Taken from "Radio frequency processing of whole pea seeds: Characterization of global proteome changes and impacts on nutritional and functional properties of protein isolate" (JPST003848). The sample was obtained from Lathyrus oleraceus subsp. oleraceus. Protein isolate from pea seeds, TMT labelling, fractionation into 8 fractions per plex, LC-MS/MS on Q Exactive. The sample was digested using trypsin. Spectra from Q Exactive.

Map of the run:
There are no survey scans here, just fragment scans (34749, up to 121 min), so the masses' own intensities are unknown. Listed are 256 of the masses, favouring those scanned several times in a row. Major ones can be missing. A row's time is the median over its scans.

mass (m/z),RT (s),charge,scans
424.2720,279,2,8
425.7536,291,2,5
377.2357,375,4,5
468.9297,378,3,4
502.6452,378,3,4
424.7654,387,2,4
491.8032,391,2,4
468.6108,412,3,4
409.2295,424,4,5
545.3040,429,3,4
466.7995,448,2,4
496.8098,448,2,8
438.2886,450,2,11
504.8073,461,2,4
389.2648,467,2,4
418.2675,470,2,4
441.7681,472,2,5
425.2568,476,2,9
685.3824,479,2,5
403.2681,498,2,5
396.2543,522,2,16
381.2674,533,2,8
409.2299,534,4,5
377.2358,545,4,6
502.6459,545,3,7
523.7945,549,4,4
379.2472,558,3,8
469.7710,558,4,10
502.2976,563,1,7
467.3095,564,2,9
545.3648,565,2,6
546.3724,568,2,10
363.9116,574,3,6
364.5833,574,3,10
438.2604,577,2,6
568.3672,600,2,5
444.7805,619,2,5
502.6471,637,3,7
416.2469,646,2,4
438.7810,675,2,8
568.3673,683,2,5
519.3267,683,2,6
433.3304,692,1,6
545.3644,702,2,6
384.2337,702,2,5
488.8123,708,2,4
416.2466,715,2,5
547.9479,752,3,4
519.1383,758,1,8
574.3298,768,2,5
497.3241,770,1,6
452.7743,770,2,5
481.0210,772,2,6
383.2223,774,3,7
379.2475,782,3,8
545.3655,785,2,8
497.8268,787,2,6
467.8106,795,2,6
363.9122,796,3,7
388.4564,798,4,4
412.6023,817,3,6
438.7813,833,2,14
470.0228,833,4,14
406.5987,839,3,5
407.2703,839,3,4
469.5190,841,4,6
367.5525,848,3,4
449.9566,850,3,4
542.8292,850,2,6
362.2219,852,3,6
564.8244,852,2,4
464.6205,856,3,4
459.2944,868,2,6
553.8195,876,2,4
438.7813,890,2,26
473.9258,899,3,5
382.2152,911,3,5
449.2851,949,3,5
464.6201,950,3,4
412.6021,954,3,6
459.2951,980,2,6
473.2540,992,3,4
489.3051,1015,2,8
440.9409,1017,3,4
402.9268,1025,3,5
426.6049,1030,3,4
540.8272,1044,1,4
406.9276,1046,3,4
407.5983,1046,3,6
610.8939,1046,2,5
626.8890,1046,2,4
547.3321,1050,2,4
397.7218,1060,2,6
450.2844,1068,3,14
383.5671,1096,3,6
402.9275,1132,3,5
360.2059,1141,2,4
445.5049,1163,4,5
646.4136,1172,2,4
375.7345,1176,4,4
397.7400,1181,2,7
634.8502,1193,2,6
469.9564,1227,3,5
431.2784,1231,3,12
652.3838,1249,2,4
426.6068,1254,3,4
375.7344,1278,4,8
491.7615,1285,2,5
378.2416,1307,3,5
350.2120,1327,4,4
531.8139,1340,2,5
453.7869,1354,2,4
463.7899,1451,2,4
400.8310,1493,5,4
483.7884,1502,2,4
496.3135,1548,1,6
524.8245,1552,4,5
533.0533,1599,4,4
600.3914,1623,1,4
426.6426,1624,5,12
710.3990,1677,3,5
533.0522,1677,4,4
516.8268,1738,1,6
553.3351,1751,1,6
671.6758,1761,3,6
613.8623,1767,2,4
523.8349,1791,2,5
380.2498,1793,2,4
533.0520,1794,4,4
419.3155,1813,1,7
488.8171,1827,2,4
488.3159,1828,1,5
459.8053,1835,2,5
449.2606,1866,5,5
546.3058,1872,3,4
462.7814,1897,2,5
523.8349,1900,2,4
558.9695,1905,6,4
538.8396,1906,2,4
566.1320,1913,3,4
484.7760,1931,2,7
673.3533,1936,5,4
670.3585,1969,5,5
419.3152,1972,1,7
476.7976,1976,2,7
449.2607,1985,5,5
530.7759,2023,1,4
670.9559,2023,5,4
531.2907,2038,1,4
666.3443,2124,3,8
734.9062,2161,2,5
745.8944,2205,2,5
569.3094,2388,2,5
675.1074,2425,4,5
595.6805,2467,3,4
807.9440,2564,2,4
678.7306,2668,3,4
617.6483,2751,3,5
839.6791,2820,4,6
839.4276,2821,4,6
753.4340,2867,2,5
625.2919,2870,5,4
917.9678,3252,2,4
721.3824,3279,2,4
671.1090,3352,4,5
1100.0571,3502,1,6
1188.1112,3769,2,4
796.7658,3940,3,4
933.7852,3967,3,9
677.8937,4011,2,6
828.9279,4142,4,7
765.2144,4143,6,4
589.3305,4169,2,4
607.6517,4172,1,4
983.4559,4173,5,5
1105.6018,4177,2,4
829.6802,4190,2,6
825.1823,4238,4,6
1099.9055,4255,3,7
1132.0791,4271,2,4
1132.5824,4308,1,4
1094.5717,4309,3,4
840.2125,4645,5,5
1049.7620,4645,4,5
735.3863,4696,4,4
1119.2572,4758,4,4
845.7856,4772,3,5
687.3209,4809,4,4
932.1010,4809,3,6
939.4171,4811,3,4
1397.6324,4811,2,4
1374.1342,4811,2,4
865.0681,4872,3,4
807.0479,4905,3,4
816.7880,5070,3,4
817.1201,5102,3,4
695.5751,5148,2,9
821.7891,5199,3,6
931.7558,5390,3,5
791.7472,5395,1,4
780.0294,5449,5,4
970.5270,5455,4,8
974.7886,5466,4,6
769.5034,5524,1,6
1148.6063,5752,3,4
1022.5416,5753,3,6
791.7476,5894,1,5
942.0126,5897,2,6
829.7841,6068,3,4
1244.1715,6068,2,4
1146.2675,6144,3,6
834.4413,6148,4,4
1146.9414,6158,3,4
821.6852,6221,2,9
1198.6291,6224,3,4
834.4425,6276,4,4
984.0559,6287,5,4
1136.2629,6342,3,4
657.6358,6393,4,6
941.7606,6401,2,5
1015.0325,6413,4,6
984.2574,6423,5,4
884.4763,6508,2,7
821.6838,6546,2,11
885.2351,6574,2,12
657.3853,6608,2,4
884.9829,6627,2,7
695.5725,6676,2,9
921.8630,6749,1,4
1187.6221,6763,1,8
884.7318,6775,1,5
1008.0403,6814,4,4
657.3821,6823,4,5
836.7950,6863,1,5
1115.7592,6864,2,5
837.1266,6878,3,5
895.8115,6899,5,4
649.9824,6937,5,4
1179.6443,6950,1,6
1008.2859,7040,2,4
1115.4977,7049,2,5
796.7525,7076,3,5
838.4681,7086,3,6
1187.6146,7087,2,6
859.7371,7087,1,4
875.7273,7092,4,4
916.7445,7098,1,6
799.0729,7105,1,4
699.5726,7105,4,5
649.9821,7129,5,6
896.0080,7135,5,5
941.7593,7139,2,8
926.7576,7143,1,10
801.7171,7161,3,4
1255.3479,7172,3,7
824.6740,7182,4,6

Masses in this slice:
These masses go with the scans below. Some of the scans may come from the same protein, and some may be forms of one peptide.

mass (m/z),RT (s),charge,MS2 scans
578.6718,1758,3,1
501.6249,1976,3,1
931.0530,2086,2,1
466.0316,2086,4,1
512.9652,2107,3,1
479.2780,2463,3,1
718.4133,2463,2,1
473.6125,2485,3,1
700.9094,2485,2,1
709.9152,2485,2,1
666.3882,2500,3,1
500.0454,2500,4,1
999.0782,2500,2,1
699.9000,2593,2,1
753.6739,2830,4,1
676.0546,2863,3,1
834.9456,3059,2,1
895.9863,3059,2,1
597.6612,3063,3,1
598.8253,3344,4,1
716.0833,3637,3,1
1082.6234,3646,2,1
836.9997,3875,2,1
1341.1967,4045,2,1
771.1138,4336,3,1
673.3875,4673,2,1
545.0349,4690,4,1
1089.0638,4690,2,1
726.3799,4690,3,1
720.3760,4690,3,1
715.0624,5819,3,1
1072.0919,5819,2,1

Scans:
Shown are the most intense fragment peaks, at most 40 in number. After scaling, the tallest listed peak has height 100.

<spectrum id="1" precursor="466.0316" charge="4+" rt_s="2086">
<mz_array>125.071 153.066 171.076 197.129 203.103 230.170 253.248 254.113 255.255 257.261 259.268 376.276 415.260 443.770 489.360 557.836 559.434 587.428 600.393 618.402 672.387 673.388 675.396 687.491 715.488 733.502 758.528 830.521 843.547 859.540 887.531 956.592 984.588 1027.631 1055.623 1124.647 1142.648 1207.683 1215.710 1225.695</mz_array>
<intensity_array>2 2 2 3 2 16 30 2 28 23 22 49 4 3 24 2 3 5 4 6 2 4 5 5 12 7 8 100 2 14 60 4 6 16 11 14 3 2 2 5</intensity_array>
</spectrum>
Putative peptide: [TMT6plex]-K[TMT6plex]QN[Deamidated]GPASTEIK[TMT6plex] (98%)
Matched peaks: {"b3": 830.521, "b4": 887.531, "y1": 376.276, "y2": 489.360, "a6": 1027.631, "tag ion": 230.170, "a4": 859.540, "b7-H2O": 1124.647, "b2": 715.488, "b6": 1055.623, "b5": 984.588, "y3": 618.402, "b1": 587.428, "a2": 687.491, "b8-H2O": 1225.695, "a5": 956.592, "y3-H2O": 600.393, "a1": 559.434, "b7": 1142.648}

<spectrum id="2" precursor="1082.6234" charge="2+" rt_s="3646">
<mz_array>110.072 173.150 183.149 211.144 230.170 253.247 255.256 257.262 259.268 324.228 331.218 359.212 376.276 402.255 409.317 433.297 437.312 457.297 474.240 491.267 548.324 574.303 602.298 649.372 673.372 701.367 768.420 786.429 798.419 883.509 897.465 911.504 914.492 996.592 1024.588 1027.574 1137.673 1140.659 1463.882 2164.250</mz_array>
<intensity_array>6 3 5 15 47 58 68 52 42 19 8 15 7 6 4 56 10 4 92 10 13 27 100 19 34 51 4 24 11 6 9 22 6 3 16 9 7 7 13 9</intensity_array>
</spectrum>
Putative peptide: [TMT6plex]-EDQVPLIIIQHTDGK[TMT6plex] (99%)
Matched peaks: {"b3": 602.298, "b2": 474.240, "y2": 433.297, "b4": 701.367, "tag ion": 230.170, "a4": 673.372, "a3": 574.303, "y5": 786.429, "b6": 911.504, "int. PLI": 324.228, "y4": 649.372, "b7": 1024.588, "b1": 359.212, "int. PL": 211.144, "y3": 548.324, "y11": 1463.882, "b5": 798.419, "int. PLII": 437.312, "y7": 1027.574, "y6-NH3": 897.465, "p": 2164.250, "a1": 331.218, "b8": 1137.673, "y1": 376.276, "y8": 1140.659, "y6": 914.492, "a6": 883.509, "Imm-H": 110.072, "int. PL-CO": 183.149, "y5-H2O": 768.420, "a7": 996.592}

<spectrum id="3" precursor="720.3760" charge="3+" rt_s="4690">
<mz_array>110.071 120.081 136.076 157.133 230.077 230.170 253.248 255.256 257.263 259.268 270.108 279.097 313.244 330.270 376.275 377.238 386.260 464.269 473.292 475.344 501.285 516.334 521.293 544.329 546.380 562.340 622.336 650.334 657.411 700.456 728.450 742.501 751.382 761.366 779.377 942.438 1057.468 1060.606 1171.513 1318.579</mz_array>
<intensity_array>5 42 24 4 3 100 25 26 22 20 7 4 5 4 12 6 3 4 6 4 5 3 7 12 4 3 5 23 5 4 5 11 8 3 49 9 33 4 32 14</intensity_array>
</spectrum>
Putative peptide: [TMT6plex]-FSGEEYDNFLALAD[Dehydrated]K[TMT6plex] (90%)
Matched peaks: {"tag ion": 230.170, "b5": 779.377, "Imm-F": 120.081, "b7": 1057.468, "b8": 1171.513, "Imm-Y": 136.076, "b4": 650.334, "b9": 1318.579, "y3": 544.329, "y1": 376.275, "b6": 942.438, "a5": 751.382, "b3": 521.293, "y2": 473.292, "b1": 377.238, "a4": 622.336, "y5": 728.450, "y4": 657.411, "b2": 464.269, "int. YD": 279.097, "b5-H2O": 761.366, "int. DN": 230.077}

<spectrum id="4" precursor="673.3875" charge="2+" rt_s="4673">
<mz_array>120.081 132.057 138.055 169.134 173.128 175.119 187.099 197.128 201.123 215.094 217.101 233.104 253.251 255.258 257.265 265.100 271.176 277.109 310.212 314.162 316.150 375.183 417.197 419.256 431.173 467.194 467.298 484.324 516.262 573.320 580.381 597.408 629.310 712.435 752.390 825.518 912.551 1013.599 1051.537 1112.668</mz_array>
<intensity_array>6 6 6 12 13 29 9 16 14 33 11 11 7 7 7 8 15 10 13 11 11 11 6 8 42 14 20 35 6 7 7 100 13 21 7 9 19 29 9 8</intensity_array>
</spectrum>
Putative peptide: no peptide assigned

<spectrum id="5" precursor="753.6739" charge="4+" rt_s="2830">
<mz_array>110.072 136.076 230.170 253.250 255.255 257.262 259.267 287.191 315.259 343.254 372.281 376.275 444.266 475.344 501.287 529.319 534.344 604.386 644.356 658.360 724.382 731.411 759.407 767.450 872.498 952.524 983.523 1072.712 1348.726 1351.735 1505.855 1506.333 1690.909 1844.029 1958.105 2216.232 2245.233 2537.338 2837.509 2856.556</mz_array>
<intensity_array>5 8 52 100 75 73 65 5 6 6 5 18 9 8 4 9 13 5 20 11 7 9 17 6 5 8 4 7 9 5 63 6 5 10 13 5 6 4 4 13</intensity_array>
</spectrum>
Putative peptide: [TMT6plex]-VDANEEK[TMT6plex]NK[TMT6plex]ELASEYEVK[TMT6plex] (90%)
Matched peaks: {"tag ion": 230.170, "y1": 376.275, "b11": 1958.105, "b2": 444.266, "Imm-Y": 136.076, "y2": 475.344, "p^2+": 1506.333, "b14": 2245.233, "y4": 767.450, "y3": 604.386, "b16": 2537.338, "y6": 983.523}

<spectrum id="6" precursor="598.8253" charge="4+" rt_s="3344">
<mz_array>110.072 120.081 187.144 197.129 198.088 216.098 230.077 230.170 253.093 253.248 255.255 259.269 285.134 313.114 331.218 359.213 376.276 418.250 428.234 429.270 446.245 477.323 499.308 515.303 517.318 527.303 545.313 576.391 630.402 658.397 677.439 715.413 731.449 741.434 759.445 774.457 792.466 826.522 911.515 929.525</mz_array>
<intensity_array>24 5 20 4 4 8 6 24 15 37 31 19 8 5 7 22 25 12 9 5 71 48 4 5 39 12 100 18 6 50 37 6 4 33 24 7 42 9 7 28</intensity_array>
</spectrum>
Putative peptide: [TMT6plex]-ESVLTLDNTNFHDTVTK[TMT6plex] (99%)
Matched peaks: {"b3": 545.313, "b2": 446.245, "b4": 658.397, "y2": 477.323, "y5": 792.466, "a3": 517.318, "y4": 677.439, "b5-H2O": 741.434, "y6": 929.525, "y1": 376.276, "tag ion": 230.170, "b5": 759.445, "Imm-H": 110.072, "b1": 359.213, "y3": 576.391, "int. HD": 253.093, "a2": 418.250, "b3-H2O": 527.303, "b2-H2O": 428.234, "int. NT": 216.098, "int. FH": 285.134, "y6-H2O": 911.515, "a1": 331.218, "y5-H2O": 774.457, "a4": 630.402, "int. DN": 230.077, "Imm-F": 120.081, "int. NT-H2O": 198.088, "a5": 731.449}

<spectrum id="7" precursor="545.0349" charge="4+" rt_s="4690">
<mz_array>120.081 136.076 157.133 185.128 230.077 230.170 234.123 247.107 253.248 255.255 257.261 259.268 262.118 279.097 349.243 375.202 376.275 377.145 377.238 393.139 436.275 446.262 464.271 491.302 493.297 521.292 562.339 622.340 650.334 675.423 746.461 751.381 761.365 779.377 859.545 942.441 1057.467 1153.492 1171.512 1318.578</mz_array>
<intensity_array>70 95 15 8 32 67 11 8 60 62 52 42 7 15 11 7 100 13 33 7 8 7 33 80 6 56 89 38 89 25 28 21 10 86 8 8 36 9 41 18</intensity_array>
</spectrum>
Compared with scan 3, the neutral mass is about 18.00 Da heavier. Shared peaks include that scan's b3, b4, b5, b6, b7, b8, b9 and y1. Moved by the same mass: scan 3's y2 to 491.302, y3 to 562.339, y4 to 675.423, y5 to 746.461.
Putative peptide: [TMT6plex]-FSGEEYDNFLALADK[TMT6plex] (99%)
Matched peaks: {"y1": 376.275, "Imm-Y": 136.076, "b4": 650.334, "y3": 562.339, "b5": 779.377, "y2": 491.302, "Imm-F": 120.081, "tag ion": 230.170, "b3": 521.292, "b8": 1171.512, "a4": 622.340, "b7": 1057.467, "b1": 377.238, "b2": 464.271, "int. DN": 230.077, "y5": 746.461, "y4": 675.423, "a5": 751.381, "b9": 1318.578, "int. YD": 279.097, "int. LA-CO": 157.133, "int. DNF": 377.145, "a1": 349.243, "int. NF-CO": 234.123, "b5-H2O": 761.365, "b8-H2O": 1153.492, "a2": 436.275, "y6": 859.545, "int. LA": 185.128, "b6": 942.441, "int. NF": 262.118, "int. YDN": 393.139, "b2-H2O": 446.262, "int. NFL": 375.202, "a3": 493.297}

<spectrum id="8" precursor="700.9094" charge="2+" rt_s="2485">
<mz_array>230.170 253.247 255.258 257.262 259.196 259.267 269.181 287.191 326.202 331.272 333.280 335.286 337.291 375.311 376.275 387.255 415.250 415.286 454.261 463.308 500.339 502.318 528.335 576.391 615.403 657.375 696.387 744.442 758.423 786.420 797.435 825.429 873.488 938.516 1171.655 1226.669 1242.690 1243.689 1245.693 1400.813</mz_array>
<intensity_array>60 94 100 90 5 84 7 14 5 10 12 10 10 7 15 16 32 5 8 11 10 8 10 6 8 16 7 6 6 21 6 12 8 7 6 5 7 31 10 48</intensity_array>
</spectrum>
Putative peptide: [TMT6plex]-GAIGGE[Dehydrated]ELSK[TMT6plex] (35%)
Matched peaks: {"tag ion": 230.170, "p": 1400.813, "y1": 376.275, "b1": 287.191, "b7": 825.429, "y2": 463.308, "b4": 528.335, "a4": 500.339, "y6": 873.488, "b6": 696.387, "b8": 938.516, "a7": 797.435, "y3": 576.391, "a1": 259.196}

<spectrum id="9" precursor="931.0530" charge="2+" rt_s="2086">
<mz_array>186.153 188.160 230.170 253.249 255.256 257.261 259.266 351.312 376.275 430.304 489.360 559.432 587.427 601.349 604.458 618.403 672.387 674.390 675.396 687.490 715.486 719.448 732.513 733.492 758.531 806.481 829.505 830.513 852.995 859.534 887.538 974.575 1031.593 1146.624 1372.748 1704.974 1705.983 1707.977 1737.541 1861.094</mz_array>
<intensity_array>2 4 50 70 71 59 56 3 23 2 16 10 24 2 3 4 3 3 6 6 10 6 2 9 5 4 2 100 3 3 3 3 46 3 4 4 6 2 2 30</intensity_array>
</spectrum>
The same neutral mass as scan 1, in a different charge state and at about the same time. Shared peaks include scan 1's b1, b2, b3, b4, y1, y2 and y3.
Putative peptide: [TMT6plex]-K[TMT6plex]QN[Deamidated]GPASTEIK[TMT6plex] (99%)
Matched peaks: {"b3": 830.513, "tag ion": 230.170, "y8": 1031.593, "p": 1861.094, "b1": 587.427, "y1": 376.275, "y2": 489.360, "b2": 715.486, "a1": 559.432, "y4": 719.448, "a2": 687.490, "y5": 806.481, "y3": 618.403, "b9": 1372.748, "b4": 887.538, "a4": 859.534, "y9": 1146.624, "y7": 974.575}

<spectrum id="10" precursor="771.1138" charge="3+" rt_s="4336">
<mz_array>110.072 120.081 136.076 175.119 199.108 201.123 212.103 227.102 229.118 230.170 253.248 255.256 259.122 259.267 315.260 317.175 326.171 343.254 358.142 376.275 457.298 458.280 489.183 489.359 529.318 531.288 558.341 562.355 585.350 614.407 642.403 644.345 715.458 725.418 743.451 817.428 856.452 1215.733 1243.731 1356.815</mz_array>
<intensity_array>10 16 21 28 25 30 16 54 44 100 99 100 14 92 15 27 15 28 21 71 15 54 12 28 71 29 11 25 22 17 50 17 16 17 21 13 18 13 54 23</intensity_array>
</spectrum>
Putative peptide: [TMT6plex]-GLEDK[TMT6plex]IELVPIDLQDR (85%)
Matched peaks: {"tag ion": 230.170, "b3": 529.318, "b7": 1243.731, "y4": 531.288, "y1": 175.119, "b8": 1356.815, "y7": 856.452, "b4": 644.345, "a7": 1215.733}

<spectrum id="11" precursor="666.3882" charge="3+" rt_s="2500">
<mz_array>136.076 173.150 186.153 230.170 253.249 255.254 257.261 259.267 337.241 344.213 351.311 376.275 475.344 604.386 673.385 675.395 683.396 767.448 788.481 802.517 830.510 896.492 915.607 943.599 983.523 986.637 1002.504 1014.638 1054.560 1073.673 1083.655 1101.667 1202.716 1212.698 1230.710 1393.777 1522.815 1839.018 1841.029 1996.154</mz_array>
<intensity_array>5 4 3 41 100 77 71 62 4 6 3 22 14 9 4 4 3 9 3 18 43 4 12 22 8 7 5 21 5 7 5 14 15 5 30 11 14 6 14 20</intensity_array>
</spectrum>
Compared with scan 5, the neutral mass is about 1014.52 Da lighter. The peaks in common include scan 5's y1, y2, y3, y4 and y6. Shifted by that mass: that scan's b11 to 943.599 (b4 here), b14 to 1230.710 (b7 here), b16 to 1522.815 (b9 here).
Putative peptide: [TMT6plex]-NK[TMT6plex]ELASEYEVK[TMT6plex] (99%)
Matched peaks: {"b3": 830.510, "tag ion": 230.170, "b7": 1230.710, "b4": 943.599, "y1": 376.275, "b5": 1014.638, "a3": 802.517, "a7": 1202.716, "y2": 475.344, "b6": 1101.667, "b9": 1522.815, "a4": 915.607, "b8": 1393.777, "y4": 767.448, "y3": 604.386, "y6": 983.523, "a5": 986.637, "a6": 1073.673, "b1": 344.213, "b7-H2O": 1212.698, "b6-H2O": 1083.655, "Imm-Y": 136.076, "y7": 1054.560, "y5": 896.492}

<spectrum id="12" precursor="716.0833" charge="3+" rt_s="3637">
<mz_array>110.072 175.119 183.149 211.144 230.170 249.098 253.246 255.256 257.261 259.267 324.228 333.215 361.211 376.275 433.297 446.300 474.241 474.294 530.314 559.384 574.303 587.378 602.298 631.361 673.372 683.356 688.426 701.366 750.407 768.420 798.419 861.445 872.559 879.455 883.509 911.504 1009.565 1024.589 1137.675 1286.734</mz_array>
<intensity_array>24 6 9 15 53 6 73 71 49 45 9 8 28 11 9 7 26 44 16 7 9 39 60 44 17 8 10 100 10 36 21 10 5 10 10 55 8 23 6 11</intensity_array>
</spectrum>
Against scan 2, this peptide measures about 18.00 Da lighter. Recurring here: that scan's b3, b4, b5, b6, b7, b8, y1 and y2. Shifted by that mass: that scan's y3 to 530.314, y4 to 631.361, y5 to 768.420, y7 to 1009.565.
Putative peptide: [TMT6plex]-EDQVPLIIIQHTD[Dehydrated]GK[TMT6plex] (85%)
Matched peaks: {"b4": 701.366, "b3": 602.298, "b6": 911.504, "tag ion": 230.170, "y4": 631.361, "y5": 768.420, "b2": 474.241, "Imm-H": 110.072, "b7": 1024.589, "b5": 798.419, "a4": 673.372, "y3": 530.314, "int. PL": 211.144, "y1": 376.275, "y5-H2O": 750.407, "a6": 883.509, "y6-NH3": 879.455, "int. PLI": 324.228, "y2": 433.297, "int. PL-CO": 183.149, "a3": 574.303, "b4-H2O": 683.356, "y7": 1009.565, "b8": 1137.675}

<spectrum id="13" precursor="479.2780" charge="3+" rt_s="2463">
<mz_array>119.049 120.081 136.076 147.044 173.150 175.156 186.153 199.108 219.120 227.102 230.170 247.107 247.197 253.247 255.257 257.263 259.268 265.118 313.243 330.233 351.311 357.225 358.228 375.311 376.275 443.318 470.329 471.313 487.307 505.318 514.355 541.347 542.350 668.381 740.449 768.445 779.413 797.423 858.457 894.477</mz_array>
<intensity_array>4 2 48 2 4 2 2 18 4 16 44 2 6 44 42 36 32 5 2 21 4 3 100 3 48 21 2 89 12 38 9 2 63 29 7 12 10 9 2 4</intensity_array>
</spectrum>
Putative peptide: [TMT6plex]-QLAPEYEK[TMT6plex] (99%)
Matched peaks: {"b1": 358.228, "b2": 471.313, "b3": 542.350, "Imm-Y": 136.076, "y1": 376.275, "tag ion": 230.170, "y2": 505.318, "y3": 668.381, "a2": 443.318, "a1": 330.233, "int. PE-CO": 199.108, "int. PE": 227.102, "b5": 768.445, "y2-H2O": 487.307, "y4-H2O": 779.413, "y4": 797.423, "a3": 514.355, "a5": 740.449, "y5": 894.477}

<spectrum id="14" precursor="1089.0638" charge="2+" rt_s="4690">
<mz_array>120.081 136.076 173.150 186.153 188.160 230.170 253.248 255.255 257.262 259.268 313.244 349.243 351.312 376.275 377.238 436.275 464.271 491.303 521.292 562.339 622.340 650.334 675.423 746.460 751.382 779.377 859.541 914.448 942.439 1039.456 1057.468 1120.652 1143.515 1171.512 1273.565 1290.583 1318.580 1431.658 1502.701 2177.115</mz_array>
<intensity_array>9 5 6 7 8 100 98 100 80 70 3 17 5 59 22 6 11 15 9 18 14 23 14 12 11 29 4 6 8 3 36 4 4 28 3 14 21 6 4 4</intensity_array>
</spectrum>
The same neutral mass as scan 7, at another charge and at about the same time. The peaks in common include scan 7's b8, b9, y1, y2, y3, y4, y5 and y6.
Putative peptide: [TMT6plex]-FSGEEYDNFLALADK[TMT6plex] (99%)
Matched peaks: {"tag ion": 230.170, "y1": 376.275, "b7": 1057.468, "b5": 779.377, "b8": 1171.512, "b4": 650.334, "b1": 377.238, "b9": 1318.580, "y3": 562.339, "a1": 349.243, "y2": 491.303, "a4": 622.340, "y4": 675.423, "a9": 1290.583, "y5": 746.460, "b2": 464.271, "a5": 751.382, "b3": 521.292, "Imm-F": 120.081, "b6": 942.439, "a2": 436.275, "b10": 1431.658, "a6": 914.448, "Imm-Y": 136.076, "b11": 1502.701, "y8": 1120.652, "y6": 859.541, "a8": 1143.515, "p": 2177.115, "b7-H2O": 1039.456}

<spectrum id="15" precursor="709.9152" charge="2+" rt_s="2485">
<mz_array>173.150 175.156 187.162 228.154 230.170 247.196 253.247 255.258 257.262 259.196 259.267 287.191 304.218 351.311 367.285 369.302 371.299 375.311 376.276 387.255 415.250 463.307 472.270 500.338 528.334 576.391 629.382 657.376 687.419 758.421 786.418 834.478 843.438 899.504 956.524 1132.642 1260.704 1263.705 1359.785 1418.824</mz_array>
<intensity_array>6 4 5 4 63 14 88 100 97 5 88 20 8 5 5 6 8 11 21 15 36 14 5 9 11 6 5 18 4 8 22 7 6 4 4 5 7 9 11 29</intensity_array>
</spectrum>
Putative peptide: [TMT6plex]-GAIGGEELSK[TMT6plex] (85%)
Matched peaks: {"tag ion": 230.170, "p": 1418.824, "y1": 376.276, "b1": 287.191, "y2": 463.307, "b4": 528.334, "a4": 500.338, "y5": 834.478, "y3": 576.391, "b7": 843.438, "y9": 1132.642, "a1": 259.196, "b8": 956.524, "y4-H2O": 687.419}

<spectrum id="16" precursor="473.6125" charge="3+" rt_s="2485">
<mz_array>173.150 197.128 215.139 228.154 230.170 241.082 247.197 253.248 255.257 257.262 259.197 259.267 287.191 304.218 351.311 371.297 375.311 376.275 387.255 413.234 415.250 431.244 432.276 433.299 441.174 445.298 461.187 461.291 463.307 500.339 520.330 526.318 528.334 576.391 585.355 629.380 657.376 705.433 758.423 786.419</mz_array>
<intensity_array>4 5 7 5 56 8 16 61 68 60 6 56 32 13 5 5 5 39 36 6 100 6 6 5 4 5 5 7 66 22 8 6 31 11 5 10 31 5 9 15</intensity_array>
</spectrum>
The same neutral mass as scan 15, in a different charge state and at about the same time. The peaks in common include scan 15's b1, b4, y1, y2 and y3.
Putative peptide: [TMT6plex]-GAIGGEELSK[TMT6plex] (95%)
Matched peaks: {"y2": 463.307, "tag ion": 230.170, "y1": 376.275, "b1": 287.191, "b4": 528.334, "a4": 500.339, "y3": 576.391, "a1": 259.197, "b5": 585.355, "y2-H2O": 445.298, "y4": 705.433}

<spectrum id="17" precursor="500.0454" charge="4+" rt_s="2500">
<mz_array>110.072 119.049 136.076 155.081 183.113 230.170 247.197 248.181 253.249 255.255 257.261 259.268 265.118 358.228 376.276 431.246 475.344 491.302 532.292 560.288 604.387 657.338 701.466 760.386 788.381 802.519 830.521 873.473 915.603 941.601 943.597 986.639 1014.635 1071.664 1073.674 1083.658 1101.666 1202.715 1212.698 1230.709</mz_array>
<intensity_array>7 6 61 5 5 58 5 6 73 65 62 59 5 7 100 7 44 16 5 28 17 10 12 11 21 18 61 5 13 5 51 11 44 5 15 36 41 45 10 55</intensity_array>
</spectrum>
Same neutral mass as scan 11, in a different charge state and at about the same time. The peaks in common include scan 11's b3, b4, b5, b6, b7, y1, y2 and y3.
Putative peptide: [TMT6plex]-NK[TMT6plex]ELASEYEVK[TMT6plex] (99%)
Matched peaks: {"y1": 376.276, "Imm-Y": 136.076, "b3": 830.521, "tag ion": 230.170, "b7": 1230.709, "b4": 943.597, "a7": 1202.715, "y2": 475.344, "b5": 1014.635, "b6": 1101.666, "b6-H2O": 1083.658, "a3": 802.519, "y3": 604.387, "a6": 1073.674, "a4": 915.603, "b2": 701.466, "a5": 986.639, "b7-H2O": 1212.698}

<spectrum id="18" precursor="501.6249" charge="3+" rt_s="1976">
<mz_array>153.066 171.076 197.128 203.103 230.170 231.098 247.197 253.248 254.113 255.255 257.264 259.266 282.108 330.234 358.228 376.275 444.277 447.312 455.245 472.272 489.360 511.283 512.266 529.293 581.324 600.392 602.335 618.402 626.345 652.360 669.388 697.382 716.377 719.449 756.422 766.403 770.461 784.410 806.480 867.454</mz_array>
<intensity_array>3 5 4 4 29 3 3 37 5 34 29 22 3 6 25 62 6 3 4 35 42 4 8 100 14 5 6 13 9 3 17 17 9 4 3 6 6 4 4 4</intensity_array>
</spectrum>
Compared with scan 9, this peptide measures about 358.24 Da lighter. The peaks in common include scan 9's y1, y2, y3, y4 and y5. Moved by the same mass: scan 9's b3 to 472.272 (b2 here), b4 to 529.293 (b3 here).
Putative peptide: [TMT6plex]-QNGPASTEIK[TMT6plex] (99%)
Matched peaks: {"b3": 529.293, "y1": 376.275, "y2": 489.360, "b2": 472.272, "tag ion": 230.170, "b1": 358.228, "a5": 669.388, "b5": 697.382, "y3": 618.402, "b4": 626.345, "b3-NH3": 512.266, "b6-H2O": 766.403, "a1": 330.234, "a2": 444.277, "y3-H2O": 600.392, "y4": 719.449, "b7-H2O": 867.454, "int. TE-CO": 203.103, "y5": 806.480, "b6": 784.410, "b3-H2O": 511.283, "b2-NH3": 455.245, "a6": 756.422, "int. TE": 231.098}

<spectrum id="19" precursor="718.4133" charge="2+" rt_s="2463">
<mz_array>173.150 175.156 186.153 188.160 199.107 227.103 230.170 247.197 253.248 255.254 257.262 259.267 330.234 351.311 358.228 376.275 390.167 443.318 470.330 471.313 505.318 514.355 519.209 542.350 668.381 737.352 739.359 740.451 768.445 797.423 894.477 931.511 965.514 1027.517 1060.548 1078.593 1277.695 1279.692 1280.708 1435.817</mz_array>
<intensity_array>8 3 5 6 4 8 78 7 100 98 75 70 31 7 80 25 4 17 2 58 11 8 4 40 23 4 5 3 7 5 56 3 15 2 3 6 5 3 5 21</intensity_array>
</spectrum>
Same neutral mass as scan 13, in a different charge state and at about the same time. The peaks in common include scan 13's b2, b3, b5, y1, y2, y3, y4 and y5.
Putative peptide: [TMT6plex]-QLAPEYEK[TMT6plex] (99%)
Matched peaks: {"b1": 358.228, "tag ion": 230.170, "b2": 471.313, "y5": 894.477, "b3": 542.350, "a1": 330.234, "y1": 376.275, "y3": 668.381, "p": 1435.817, "a2": 443.318, "y6": 965.514, "y2": 505.318, "a3": 514.355, "int. PE": 227.103, "b5": 768.445, "y7": 1078.593, "y4": 797.423, "int. PE-CO": 199.107, "int. PEYE": 519.209, "int. PEY": 390.167, "b6": 931.511, "a5": 740.451, "b7": 1060.548}

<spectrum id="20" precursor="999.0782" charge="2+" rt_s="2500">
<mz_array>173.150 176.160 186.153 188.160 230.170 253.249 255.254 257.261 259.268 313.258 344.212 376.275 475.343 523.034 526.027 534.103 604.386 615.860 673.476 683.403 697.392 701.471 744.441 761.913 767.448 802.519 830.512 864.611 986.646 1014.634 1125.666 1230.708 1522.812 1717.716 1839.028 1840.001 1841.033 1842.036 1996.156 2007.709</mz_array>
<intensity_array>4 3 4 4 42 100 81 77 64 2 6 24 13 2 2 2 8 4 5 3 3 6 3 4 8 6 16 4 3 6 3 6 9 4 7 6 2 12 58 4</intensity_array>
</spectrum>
Same neutral mass as scan 11, at another charge and at about the same time. Recurring here: that scan's b3, b5, b7, b9, y1, y2, y3 and y4.
Putative peptide: [TMT6plex]-NK[TMT6plex]ELASEYEVK[TMT6plex] (99%)
Matched peaks: {"tag ion": 230.170, "y1": 376.275, "b3": 830.512, "y2": 475.343, "b9": 1522.812, "y4": 767.448, "y3": 604.386, "a3": 802.519, "b7": 1230.708, "b2": 701.471, "b1": 344.212, "b5": 1014.634, "a2": 673.476, "b9^2+": 761.913, "b7^2+": 615.860, "b8^2+": 697.392, "a5": 986.646}

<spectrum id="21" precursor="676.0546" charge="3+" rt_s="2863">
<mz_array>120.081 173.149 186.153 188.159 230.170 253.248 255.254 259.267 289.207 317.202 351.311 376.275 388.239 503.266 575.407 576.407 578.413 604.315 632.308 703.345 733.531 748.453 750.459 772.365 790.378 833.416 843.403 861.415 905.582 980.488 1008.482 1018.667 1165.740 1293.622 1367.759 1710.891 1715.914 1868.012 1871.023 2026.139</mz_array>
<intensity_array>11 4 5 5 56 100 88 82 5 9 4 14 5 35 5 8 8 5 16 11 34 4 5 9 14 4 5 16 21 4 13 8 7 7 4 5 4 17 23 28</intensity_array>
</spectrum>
Putative peptide: [TMT6plex]-SADEASAFIGDK[TMT6plex]K[TMT6plex] (99%)
Matched peaks: {"tag ion": 230.170, "b3": 503.266, "y2": 733.531, "p": 2026.139, "y4": 905.582, "b7": 861.415, "b4": 632.308, "b6": 790.378, "y1": 376.275, "b8": 1008.482, "b5": 703.345, "Imm-F": 120.081, "b1": 317.202, "b6-H2O": 772.365, "y5": 1018.667, "y6": 1165.740, "b11": 1293.622, "b2": 388.239, "b7-H2O": 843.403, "a4": 604.315, "a1": 289.207, "a8": 980.488, "a7": 833.416}

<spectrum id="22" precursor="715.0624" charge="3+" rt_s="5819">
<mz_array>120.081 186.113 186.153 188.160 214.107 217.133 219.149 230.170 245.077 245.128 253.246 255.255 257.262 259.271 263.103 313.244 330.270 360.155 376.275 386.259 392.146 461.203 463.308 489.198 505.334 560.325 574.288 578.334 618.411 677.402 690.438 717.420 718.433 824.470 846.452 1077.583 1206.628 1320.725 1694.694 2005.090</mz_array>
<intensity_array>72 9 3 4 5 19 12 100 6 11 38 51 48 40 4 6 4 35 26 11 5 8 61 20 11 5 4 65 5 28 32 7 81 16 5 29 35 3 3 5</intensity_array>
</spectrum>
Putative peptide: [TMT6plex]-LFK[Succinyl]PFDELFVDSK[TMT6plex] (90%)
Matched peaks: {"tag ion": 230.170, "b3": 718.433, "Imm-F": 120.081, "y3": 578.334, "y2": 463.308, "b7": 1206.628, "int. PFD": 360.155, "a3": 690.438, "b6": 1077.583, "y4": 677.402, "y1": 376.275, "int. PFDE": 489.198, "int. PF-CO": 217.133, "y5": 824.470, "int. PF": 245.128, "int. DE": 245.077, "y3-H2O": 560.325, "int. FDE": 392.146, "int. FD": 263.103}

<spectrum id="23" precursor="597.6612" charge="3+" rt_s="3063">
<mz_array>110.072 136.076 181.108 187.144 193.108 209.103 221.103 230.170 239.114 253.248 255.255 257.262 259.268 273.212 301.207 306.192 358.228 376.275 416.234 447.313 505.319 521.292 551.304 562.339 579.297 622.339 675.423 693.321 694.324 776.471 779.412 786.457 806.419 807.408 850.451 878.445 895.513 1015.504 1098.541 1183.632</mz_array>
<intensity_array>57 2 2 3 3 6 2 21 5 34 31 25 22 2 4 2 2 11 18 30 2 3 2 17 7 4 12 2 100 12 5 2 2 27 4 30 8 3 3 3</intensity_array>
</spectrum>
Putative peptide: [TMT6plex]-ADYDIAHTLDAK[TMT6plex] (99%)
Matched peaks: {"b4": 694.324, "Imm-H": 110.072, "y2": 447.313, "b6": 878.445, "b5": 807.408, "tag ion": 230.170, "b2": 416.234, "y3": 562.339, "y4": 675.423, "y5": 776.471, "y1": 376.275, "y6-H2O": 895.513, "b3": 579.297, "int. AH": 209.103, "int. HT": 239.114, "a5": 779.412, "a6": 850.451, "b1": 301.207, "b8-H2O": 1098.541, "b7": 1015.504, "int. AH-CO": 181.108, "int. HT-H2O": 221.103, "Imm-Y": 136.076, "a1": 273.212, "a3": 551.304}

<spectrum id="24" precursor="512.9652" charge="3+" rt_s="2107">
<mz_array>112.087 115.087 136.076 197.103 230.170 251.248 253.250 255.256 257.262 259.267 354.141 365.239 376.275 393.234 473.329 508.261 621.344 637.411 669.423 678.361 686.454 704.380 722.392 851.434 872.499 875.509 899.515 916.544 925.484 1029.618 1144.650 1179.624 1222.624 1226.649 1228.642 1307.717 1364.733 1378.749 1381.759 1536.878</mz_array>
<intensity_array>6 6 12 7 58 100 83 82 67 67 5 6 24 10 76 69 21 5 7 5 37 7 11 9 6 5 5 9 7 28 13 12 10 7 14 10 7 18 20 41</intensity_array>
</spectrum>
Putative peptide: [TMT6plex]-YDITEGRPK[TMT6plex] (99%)
Matched peaks: {"y2": 473.329, "b2": 508.261, "tag ion": 230.170, "p": 1536.878, "y4": 686.454, "y7": 1029.618, "y1": 376.275, "b3": 621.344, "y8": 1144.650, "Imm-Y": 136.076, "b4": 722.392, "b1": 393.234, "b5": 851.434, "y6": 916.544, "y4-NH3": 669.423, "b4-H2O": 704.380, "a1": 365.239, "Imm-R-NH3": 112.087, "y6-NH3": 899.515}

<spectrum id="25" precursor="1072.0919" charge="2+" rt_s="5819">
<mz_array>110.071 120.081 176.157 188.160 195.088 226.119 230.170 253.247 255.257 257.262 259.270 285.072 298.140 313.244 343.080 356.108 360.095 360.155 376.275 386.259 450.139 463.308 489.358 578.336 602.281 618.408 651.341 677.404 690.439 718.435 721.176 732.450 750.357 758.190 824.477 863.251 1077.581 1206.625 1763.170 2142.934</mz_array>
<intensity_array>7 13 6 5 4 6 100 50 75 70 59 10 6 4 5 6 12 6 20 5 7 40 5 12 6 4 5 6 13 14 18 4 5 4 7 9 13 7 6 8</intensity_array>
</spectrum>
The same neutral mass as scan 22, at another charge and at about the same time. Shared peaks include scan 22's b3, b6, b7, y1, y2, y3, y4 and y5.
Putative peptide: [TMT6plex]-LFK[Succinyl]PFDELFVDSK[TMT6plex] (85%)
Matched peaks: {"tag ion": 230.170, "y2": 463.308, "y1": 376.275, "b3": 718.435, "a3": 690.439, "Imm-F": 120.081, "b6": 1077.581, "y3": 578.336, "y5": 824.477, "b7": 1206.625, "int. PFD": 360.155, "int. PFDEL": 602.281, "y4": 677.404}

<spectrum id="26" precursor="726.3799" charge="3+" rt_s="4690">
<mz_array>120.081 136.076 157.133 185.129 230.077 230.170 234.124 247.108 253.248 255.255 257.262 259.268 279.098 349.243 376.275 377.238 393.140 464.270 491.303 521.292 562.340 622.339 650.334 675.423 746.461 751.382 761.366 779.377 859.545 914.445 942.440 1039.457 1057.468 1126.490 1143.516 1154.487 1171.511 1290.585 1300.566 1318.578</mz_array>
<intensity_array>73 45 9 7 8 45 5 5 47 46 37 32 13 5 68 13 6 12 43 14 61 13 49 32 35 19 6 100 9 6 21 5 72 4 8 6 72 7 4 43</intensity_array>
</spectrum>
Same neutral mass as scan 14, in a different charge state and at about the same time. Shared peaks include that scan's b8, b9, y1, y2, y3, y4, y5 and y6.
Putative peptide: [TMT6plex]-FSGEEYDNFLALADK[TMT6plex] (99%)
Matched peaks: {"b5": 779.377, "Imm-F": 120.081, "b7": 1057.468, "b8": 1171.511, "y1": 376.275, "y3": 562.340, "b4": 650.334, "Imm-Y": 136.076, "tag ion": 230.170, "b9": 1318.578, "y2": 491.303, "y5": 746.461, "y4": 675.423, "b6": 942.440, "a5": 751.382, "b3": 521.292, "b1": 377.238, "a4": 622.339, "int. YD": 279.098, "b2": 464.270, "int. LA-CO": 157.133, "y6": 859.545, "int. DN": 230.077, "a8": 1143.516, "a9": 1290.585, "int. LA": 185.129, "a6": 914.445, "int. YDN": 393.140, "b5-H2O": 761.366, "b8-NH3": 1154.487, "a1": 349.243, "b7-H2O": 1039.457, "b9-H2O": 1300.566}

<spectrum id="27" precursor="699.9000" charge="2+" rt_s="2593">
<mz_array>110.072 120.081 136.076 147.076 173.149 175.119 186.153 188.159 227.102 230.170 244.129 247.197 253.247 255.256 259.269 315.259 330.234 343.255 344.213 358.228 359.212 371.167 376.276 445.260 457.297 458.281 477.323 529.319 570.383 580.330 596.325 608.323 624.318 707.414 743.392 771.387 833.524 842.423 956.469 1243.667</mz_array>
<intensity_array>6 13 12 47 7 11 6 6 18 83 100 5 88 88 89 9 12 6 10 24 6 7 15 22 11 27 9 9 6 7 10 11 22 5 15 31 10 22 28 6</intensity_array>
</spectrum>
Putative peptide: [TMT6plex]-IDAYTETK[TMT6plex] (90%)
Matched peaks: {"tag ion": 230.170, "b2": 458.281, "y1": 376.276, "Imm-Y": 136.076, "y2": 477.323, "b3": 529.319, "a1": 315.259, "b1": 343.255, "y4": 707.414}

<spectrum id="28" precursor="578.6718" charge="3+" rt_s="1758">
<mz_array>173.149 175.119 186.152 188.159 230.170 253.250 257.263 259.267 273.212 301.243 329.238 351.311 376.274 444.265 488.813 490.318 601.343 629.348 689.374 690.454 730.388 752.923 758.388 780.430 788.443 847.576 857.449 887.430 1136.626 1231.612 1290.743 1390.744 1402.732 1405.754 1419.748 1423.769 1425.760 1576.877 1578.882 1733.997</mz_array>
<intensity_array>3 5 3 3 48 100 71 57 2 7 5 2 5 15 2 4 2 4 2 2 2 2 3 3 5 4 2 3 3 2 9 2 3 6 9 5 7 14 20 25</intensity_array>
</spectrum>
Putative peptide: [TMT6plex]-VDANEEK[TMT6plex]NK[TMT6plex] (90%)
Matched peaks: {"tag ion": 230.170, "p": 1733.997, "b2": 444.265, "y7": 1290.743, "a1": 301.243, "b1": 329.238, "y1": 376.274, "y3": 847.576, "y2": 490.318, "b4": 629.348, "b5": 758.388, "b6": 887.430, "y4^2+": 488.813, "a5": 730.388}

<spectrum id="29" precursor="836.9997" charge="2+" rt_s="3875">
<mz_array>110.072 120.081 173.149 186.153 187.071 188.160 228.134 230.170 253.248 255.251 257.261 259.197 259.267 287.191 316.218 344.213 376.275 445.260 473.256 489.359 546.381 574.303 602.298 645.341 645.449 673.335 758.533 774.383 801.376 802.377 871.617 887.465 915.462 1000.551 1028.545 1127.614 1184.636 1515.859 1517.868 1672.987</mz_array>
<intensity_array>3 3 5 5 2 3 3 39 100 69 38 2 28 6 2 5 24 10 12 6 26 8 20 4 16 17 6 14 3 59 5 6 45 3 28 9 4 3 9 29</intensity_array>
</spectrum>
Putative peptide: [TMT6plex]-GGEEAELLVGLK[TMT6plex] (99%)
Matched peaks: {"b6": 802.377, "b7": 915.462, "tag ion": 230.170, "p": 1672.987, "b8": 1028.545, "y3": 546.381, "y1": 376.275, "b4": 602.298, "b5": 673.335, "y4": 645.449, "a6": 774.383, "b3": 473.256, "a3": 445.260, "b9": 1127.614, "a4": 574.303, "y2": 489.359, "a7": 887.465, "y5": 758.533, "b1": 287.191, "y6": 871.617, "b2": 344.213, "b10": 1184.636, "a5": 645.341, "a8": 1000.551, "a2": 316.218, "int. GE": 187.071, "a1": 259.197}

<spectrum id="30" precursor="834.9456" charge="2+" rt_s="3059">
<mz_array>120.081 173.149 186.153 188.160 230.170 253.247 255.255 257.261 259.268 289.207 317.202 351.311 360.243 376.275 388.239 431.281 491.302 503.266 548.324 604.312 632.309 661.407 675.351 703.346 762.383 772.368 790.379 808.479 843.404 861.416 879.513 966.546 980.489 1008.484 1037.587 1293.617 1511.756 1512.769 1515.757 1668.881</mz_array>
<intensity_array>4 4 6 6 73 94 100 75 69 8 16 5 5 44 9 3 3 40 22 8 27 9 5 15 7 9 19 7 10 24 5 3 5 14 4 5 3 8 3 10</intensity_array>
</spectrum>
Relative to scan 21, the neutral mass is about 357.27 Da lighter. The peaks in common include scan 21's b3, b4, b5, b6, b7, b8, b11 and y1. Moved by the same mass: scan 21's y4 to 548.324 (y3 here), y5 to 661.407 (y4 here), y6 to 808.479 (y5 here).
Putative peptide: [TMT6plex]-SADEASAFIGDK[TMT6plex] (99%)
Matched peaks: {"tag ion": 230.170, "y1": 376.275, "b3": 503.266, "b4": 632.309, "b7": 861.416, "y3": 548.324, "b6": 790.379, "b1": 317.202, "b5": 703.346, "b8": 1008.484, "b7-H2O": 843.404, "p": 1668.881, "b2": 388.239, "y4": 661.407, "b6-H2O": 772.368, "a1": 289.207, "a4": 604.312, "y5": 808.479, "a6": 762.383, "a5": 675.351, "a2": 360.243, "b11": 1293.617, "a8": 980.489, "y6": 879.513, "Imm-F": 120.081, "y8": 1037.587, "y7": 966.546, "y2": 491.302}

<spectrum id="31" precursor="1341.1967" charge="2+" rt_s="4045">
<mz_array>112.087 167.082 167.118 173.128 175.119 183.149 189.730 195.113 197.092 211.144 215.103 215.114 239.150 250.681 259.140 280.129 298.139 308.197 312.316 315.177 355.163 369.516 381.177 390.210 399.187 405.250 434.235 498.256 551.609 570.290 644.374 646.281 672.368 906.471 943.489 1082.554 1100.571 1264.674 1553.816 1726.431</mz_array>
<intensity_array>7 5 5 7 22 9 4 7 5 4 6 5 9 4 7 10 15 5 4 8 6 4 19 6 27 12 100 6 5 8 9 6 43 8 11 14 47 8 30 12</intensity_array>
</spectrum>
Putative peptide: [Acetyl]-ATTTVRPPPLTSTSEPPPLFDGTTR (90%)
Matched peaks: {"y4": 434.235, "y10": 1100.571, "b6": 672.368, "b4-H2O": 399.187, "y1": 175.119, "b3-H2O": 298.139, "y10-H2O": 1082.554, "int. PPPL": 405.250, "int. PL-CO": 183.149, "a6": 644.374, "int. PPLFD": 570.290, "b12": 1264.674, "y8": 906.471, "Imm-R-NH3": 112.087, "y2-NH3": 259.140, "int. PP": 195.113, "b5-H2O": 498.256, "b2": 215.103, "int. PP-CO": 167.118, "int. PPL": 308.197, "b2-H2O": 197.092, "int. PL": 211.144}

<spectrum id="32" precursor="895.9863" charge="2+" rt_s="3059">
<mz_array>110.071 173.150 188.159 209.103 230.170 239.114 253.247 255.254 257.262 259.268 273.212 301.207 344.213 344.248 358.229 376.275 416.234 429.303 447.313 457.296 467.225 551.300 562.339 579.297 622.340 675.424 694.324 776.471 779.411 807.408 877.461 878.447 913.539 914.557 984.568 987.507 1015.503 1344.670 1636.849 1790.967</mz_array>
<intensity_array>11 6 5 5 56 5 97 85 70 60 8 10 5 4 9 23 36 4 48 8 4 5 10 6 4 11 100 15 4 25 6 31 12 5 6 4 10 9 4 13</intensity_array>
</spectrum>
The same neutral mass as scan 23, in a different charge state and at about the same time. Shared peaks include that scan's b5, b6, b7, y1, y2, y3, y4 and y5.
Putative peptide: [TMT6plex]-ADYDIAHTLDAK[TMT6plex] (99%)
Matched peaks: {"b4": 694.324, "tag ion": 230.170, "y2": 447.313, "b2": 416.234, "b6": 878.447, "b5": 807.408, "y1": 376.275, "y5": 776.471, "p": 1790.967, "Imm-H": 110.071, "y4": 675.424, "b1": 301.207, "y3": 562.339, "b7": 1015.503, "b10": 1344.670, "a1": 273.212, "y7": 984.568, "b3": 579.297, "int. AH": 209.103, "a3": 551.300, "int. HT": 239.114, "y2-H2O": 429.303, "a7": 987.507, "int. HTLD": 467.225, "a5": 779.411}

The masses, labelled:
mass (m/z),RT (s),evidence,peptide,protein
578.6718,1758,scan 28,[TMT6plex]-VDANEEK[TMT6plex]NK[TMT6plex],Protein disulfide-isomerase (A0A9D4WP68)
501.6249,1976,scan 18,[TMT6plex]-QNGPASTEIK[TMT6plex],Protein disulfide-isomerase (A0A9D4WP68)
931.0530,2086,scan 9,[TMT6plex]-K[TMT6plex]QN[Deamidated]GPASTEIK[TMT6plex],Protein disulfide-isomerase (A0A9D4WP68)
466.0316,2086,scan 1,[TMT6plex]-K[TMT6plex]QN[Deamidated]GPASTEIK[TMT6plex],Protein disulfide-isomerase (A0A9D4WP68)
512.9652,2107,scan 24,[TMT6plex]-YDITEGRPK[TMT6plex],GST
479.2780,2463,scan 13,[TMT6plex]-QLAPEYEK[TMT6plex],Protein disulfide-isomerase (A0A9D4WP68)
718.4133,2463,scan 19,[TMT6plex]-QLAPEYEK[TMT6plex],Protein disulfide-isomerase (A0A9D4WP68)
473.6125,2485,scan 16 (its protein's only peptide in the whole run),[TMT6plex]-GAIGGEELSK[TMT6plex],Kinesin-like protein (A0A9D4VRJ6) (rests on one peptide)
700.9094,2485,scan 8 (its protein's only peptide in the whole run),[TMT6plex]-GAIGGE[Dehydrated]ELSK[TMT6plex] (only a guess),"Kinesin-like protein (A0A9D4VRJ6), if the peptide is right (rests on one peptide)"
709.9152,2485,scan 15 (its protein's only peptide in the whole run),[TMT6plex]-GAIGGEELSK[TMT6plex],Kinesin-like protein (A0A9D4VRJ6) (rests on one peptide)
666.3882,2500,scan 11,[TMT6plex]-NK[TMT6plex]ELASEYEVK[TMT6plex],Protein disulfide-isomerase (A0A9D4WP68)
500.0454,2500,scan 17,[TMT6plex]-NK[TMT6plex]ELASEYEVK[TMT6plex],Protein disulfide-isomerase (A0A9D4WP68)
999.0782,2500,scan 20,[TMT6plex]-NK[TMT6plex]ELASEYEVK[TMT6plex],Protein disulfide-isomerase (A0A9D4WP68)
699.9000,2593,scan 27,[TMT6plex]-IDAYTETK[TMT6plex],GST
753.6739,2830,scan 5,[TMT6plex]-VDANEEK[TMT6plex]NK[TMT6plex]ELASEYEVK[TMT6plex],Protein disulfide-isomerase (A0A9D4WP68)
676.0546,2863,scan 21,[TMT6plex]-SADEASAFIGDK[TMT6plex]K[TMT6plex],Protein disulfide-isomerase (A0A9D4WP68)
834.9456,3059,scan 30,[TMT6plex]-SADEASAFIGDK[TMT6plex],Protein disulfide-isomerase (A0A9D4WP68)
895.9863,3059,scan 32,[TMT6plex]-ADYDIAHTLDAK[TMT6plex],Protein disulfide-isomerase (A0A9D4WP68)
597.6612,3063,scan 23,[TMT6plex]-ADYDIAHTLDAK[TMT6plex],Protein disulfide-isomerase (A0A9D4WP68)
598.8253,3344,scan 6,[TMT6plex]-ESVLTLDNTNFHDTVTK[TMT6plex],Protein disulfide-isomerase (A0A9D4WP68)
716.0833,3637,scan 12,[TMT6plex]-EDQVPLIIIQHTD[Dehydrated]GK[TMT6plex],Protein disulfide-isomerase (A0A9D4WP68)
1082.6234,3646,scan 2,[TMT6plex]-EDQVPLIIIQHTDGK[TMT6plex],Protein disulfide-isomerase (A0A9D4WP68)
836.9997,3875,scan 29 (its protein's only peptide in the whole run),[TMT6plex]-GGEEAELLVGLK[TMT6plex],Translocon-associated protein subunit alpha (A0A9D4WGH5) (rests on one peptide)
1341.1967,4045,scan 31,[Acetyl]-ATTTVRPPPLTSTSEPPPLFDGTTR,GST
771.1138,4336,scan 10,[TMT6plex]-GLEDK[TMT6plex]IELVPIDLQDR,GST
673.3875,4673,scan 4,unlabelled,-
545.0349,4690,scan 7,[TMT6plex]-FSGEEYDNFLALADK[TMT6plex],Protein disulfide-isomerase (A0A9D4WP68)
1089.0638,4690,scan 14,[TMT6plex]-FSGEEYDNFLALADK[TMT6plex],Protein disulfide-isomerase (A0A9D4WP68)
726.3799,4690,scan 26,[TMT6plex]-FSGEEYDNFLALADK[TMT6plex],Protein disulfide-isomerase (A0A9D4WP68)
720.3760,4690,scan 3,[TMT6plex]-FSGEEYDNFLALAD[Dehydrated]K[TMT6plex],Protein disulfide-isomerase (A0A9D4WP68)
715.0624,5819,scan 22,[TMT6plex]-LFK[Succinyl]PFDELFVDSK[TMT6plex],Protein disulfide-isomerase (A0A9D4WP68)
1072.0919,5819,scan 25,[TMT6plex]-LFK[Succinyl]PFDELFVDSK[TMT6plex],Protein disulfide-isomerase (A0A9D4WP68)

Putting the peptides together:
- Scans 1, 2, 3, 5, 6, 7, 9, 11, 12, 13, 14, 17, 18, 19, 20, 21, 22, 23, 25, 26, 28, 30 and 32: 13 peptides of Protein disulfide-isomerase (KIW84_052612, A0A9D4WP68). These scans cover residues 31-47, 65-72, 89-106, 139-162, 172-186, 189-200, 216-228 and 322-336 of its 510 residues.
- Scans 10, 24, 27 and 31: 4 peptides of glutathione transferase (GST, Q76KW1). These scans cover residues 2-26, 47-62, 190-198 and 209-216 of its 234 residues.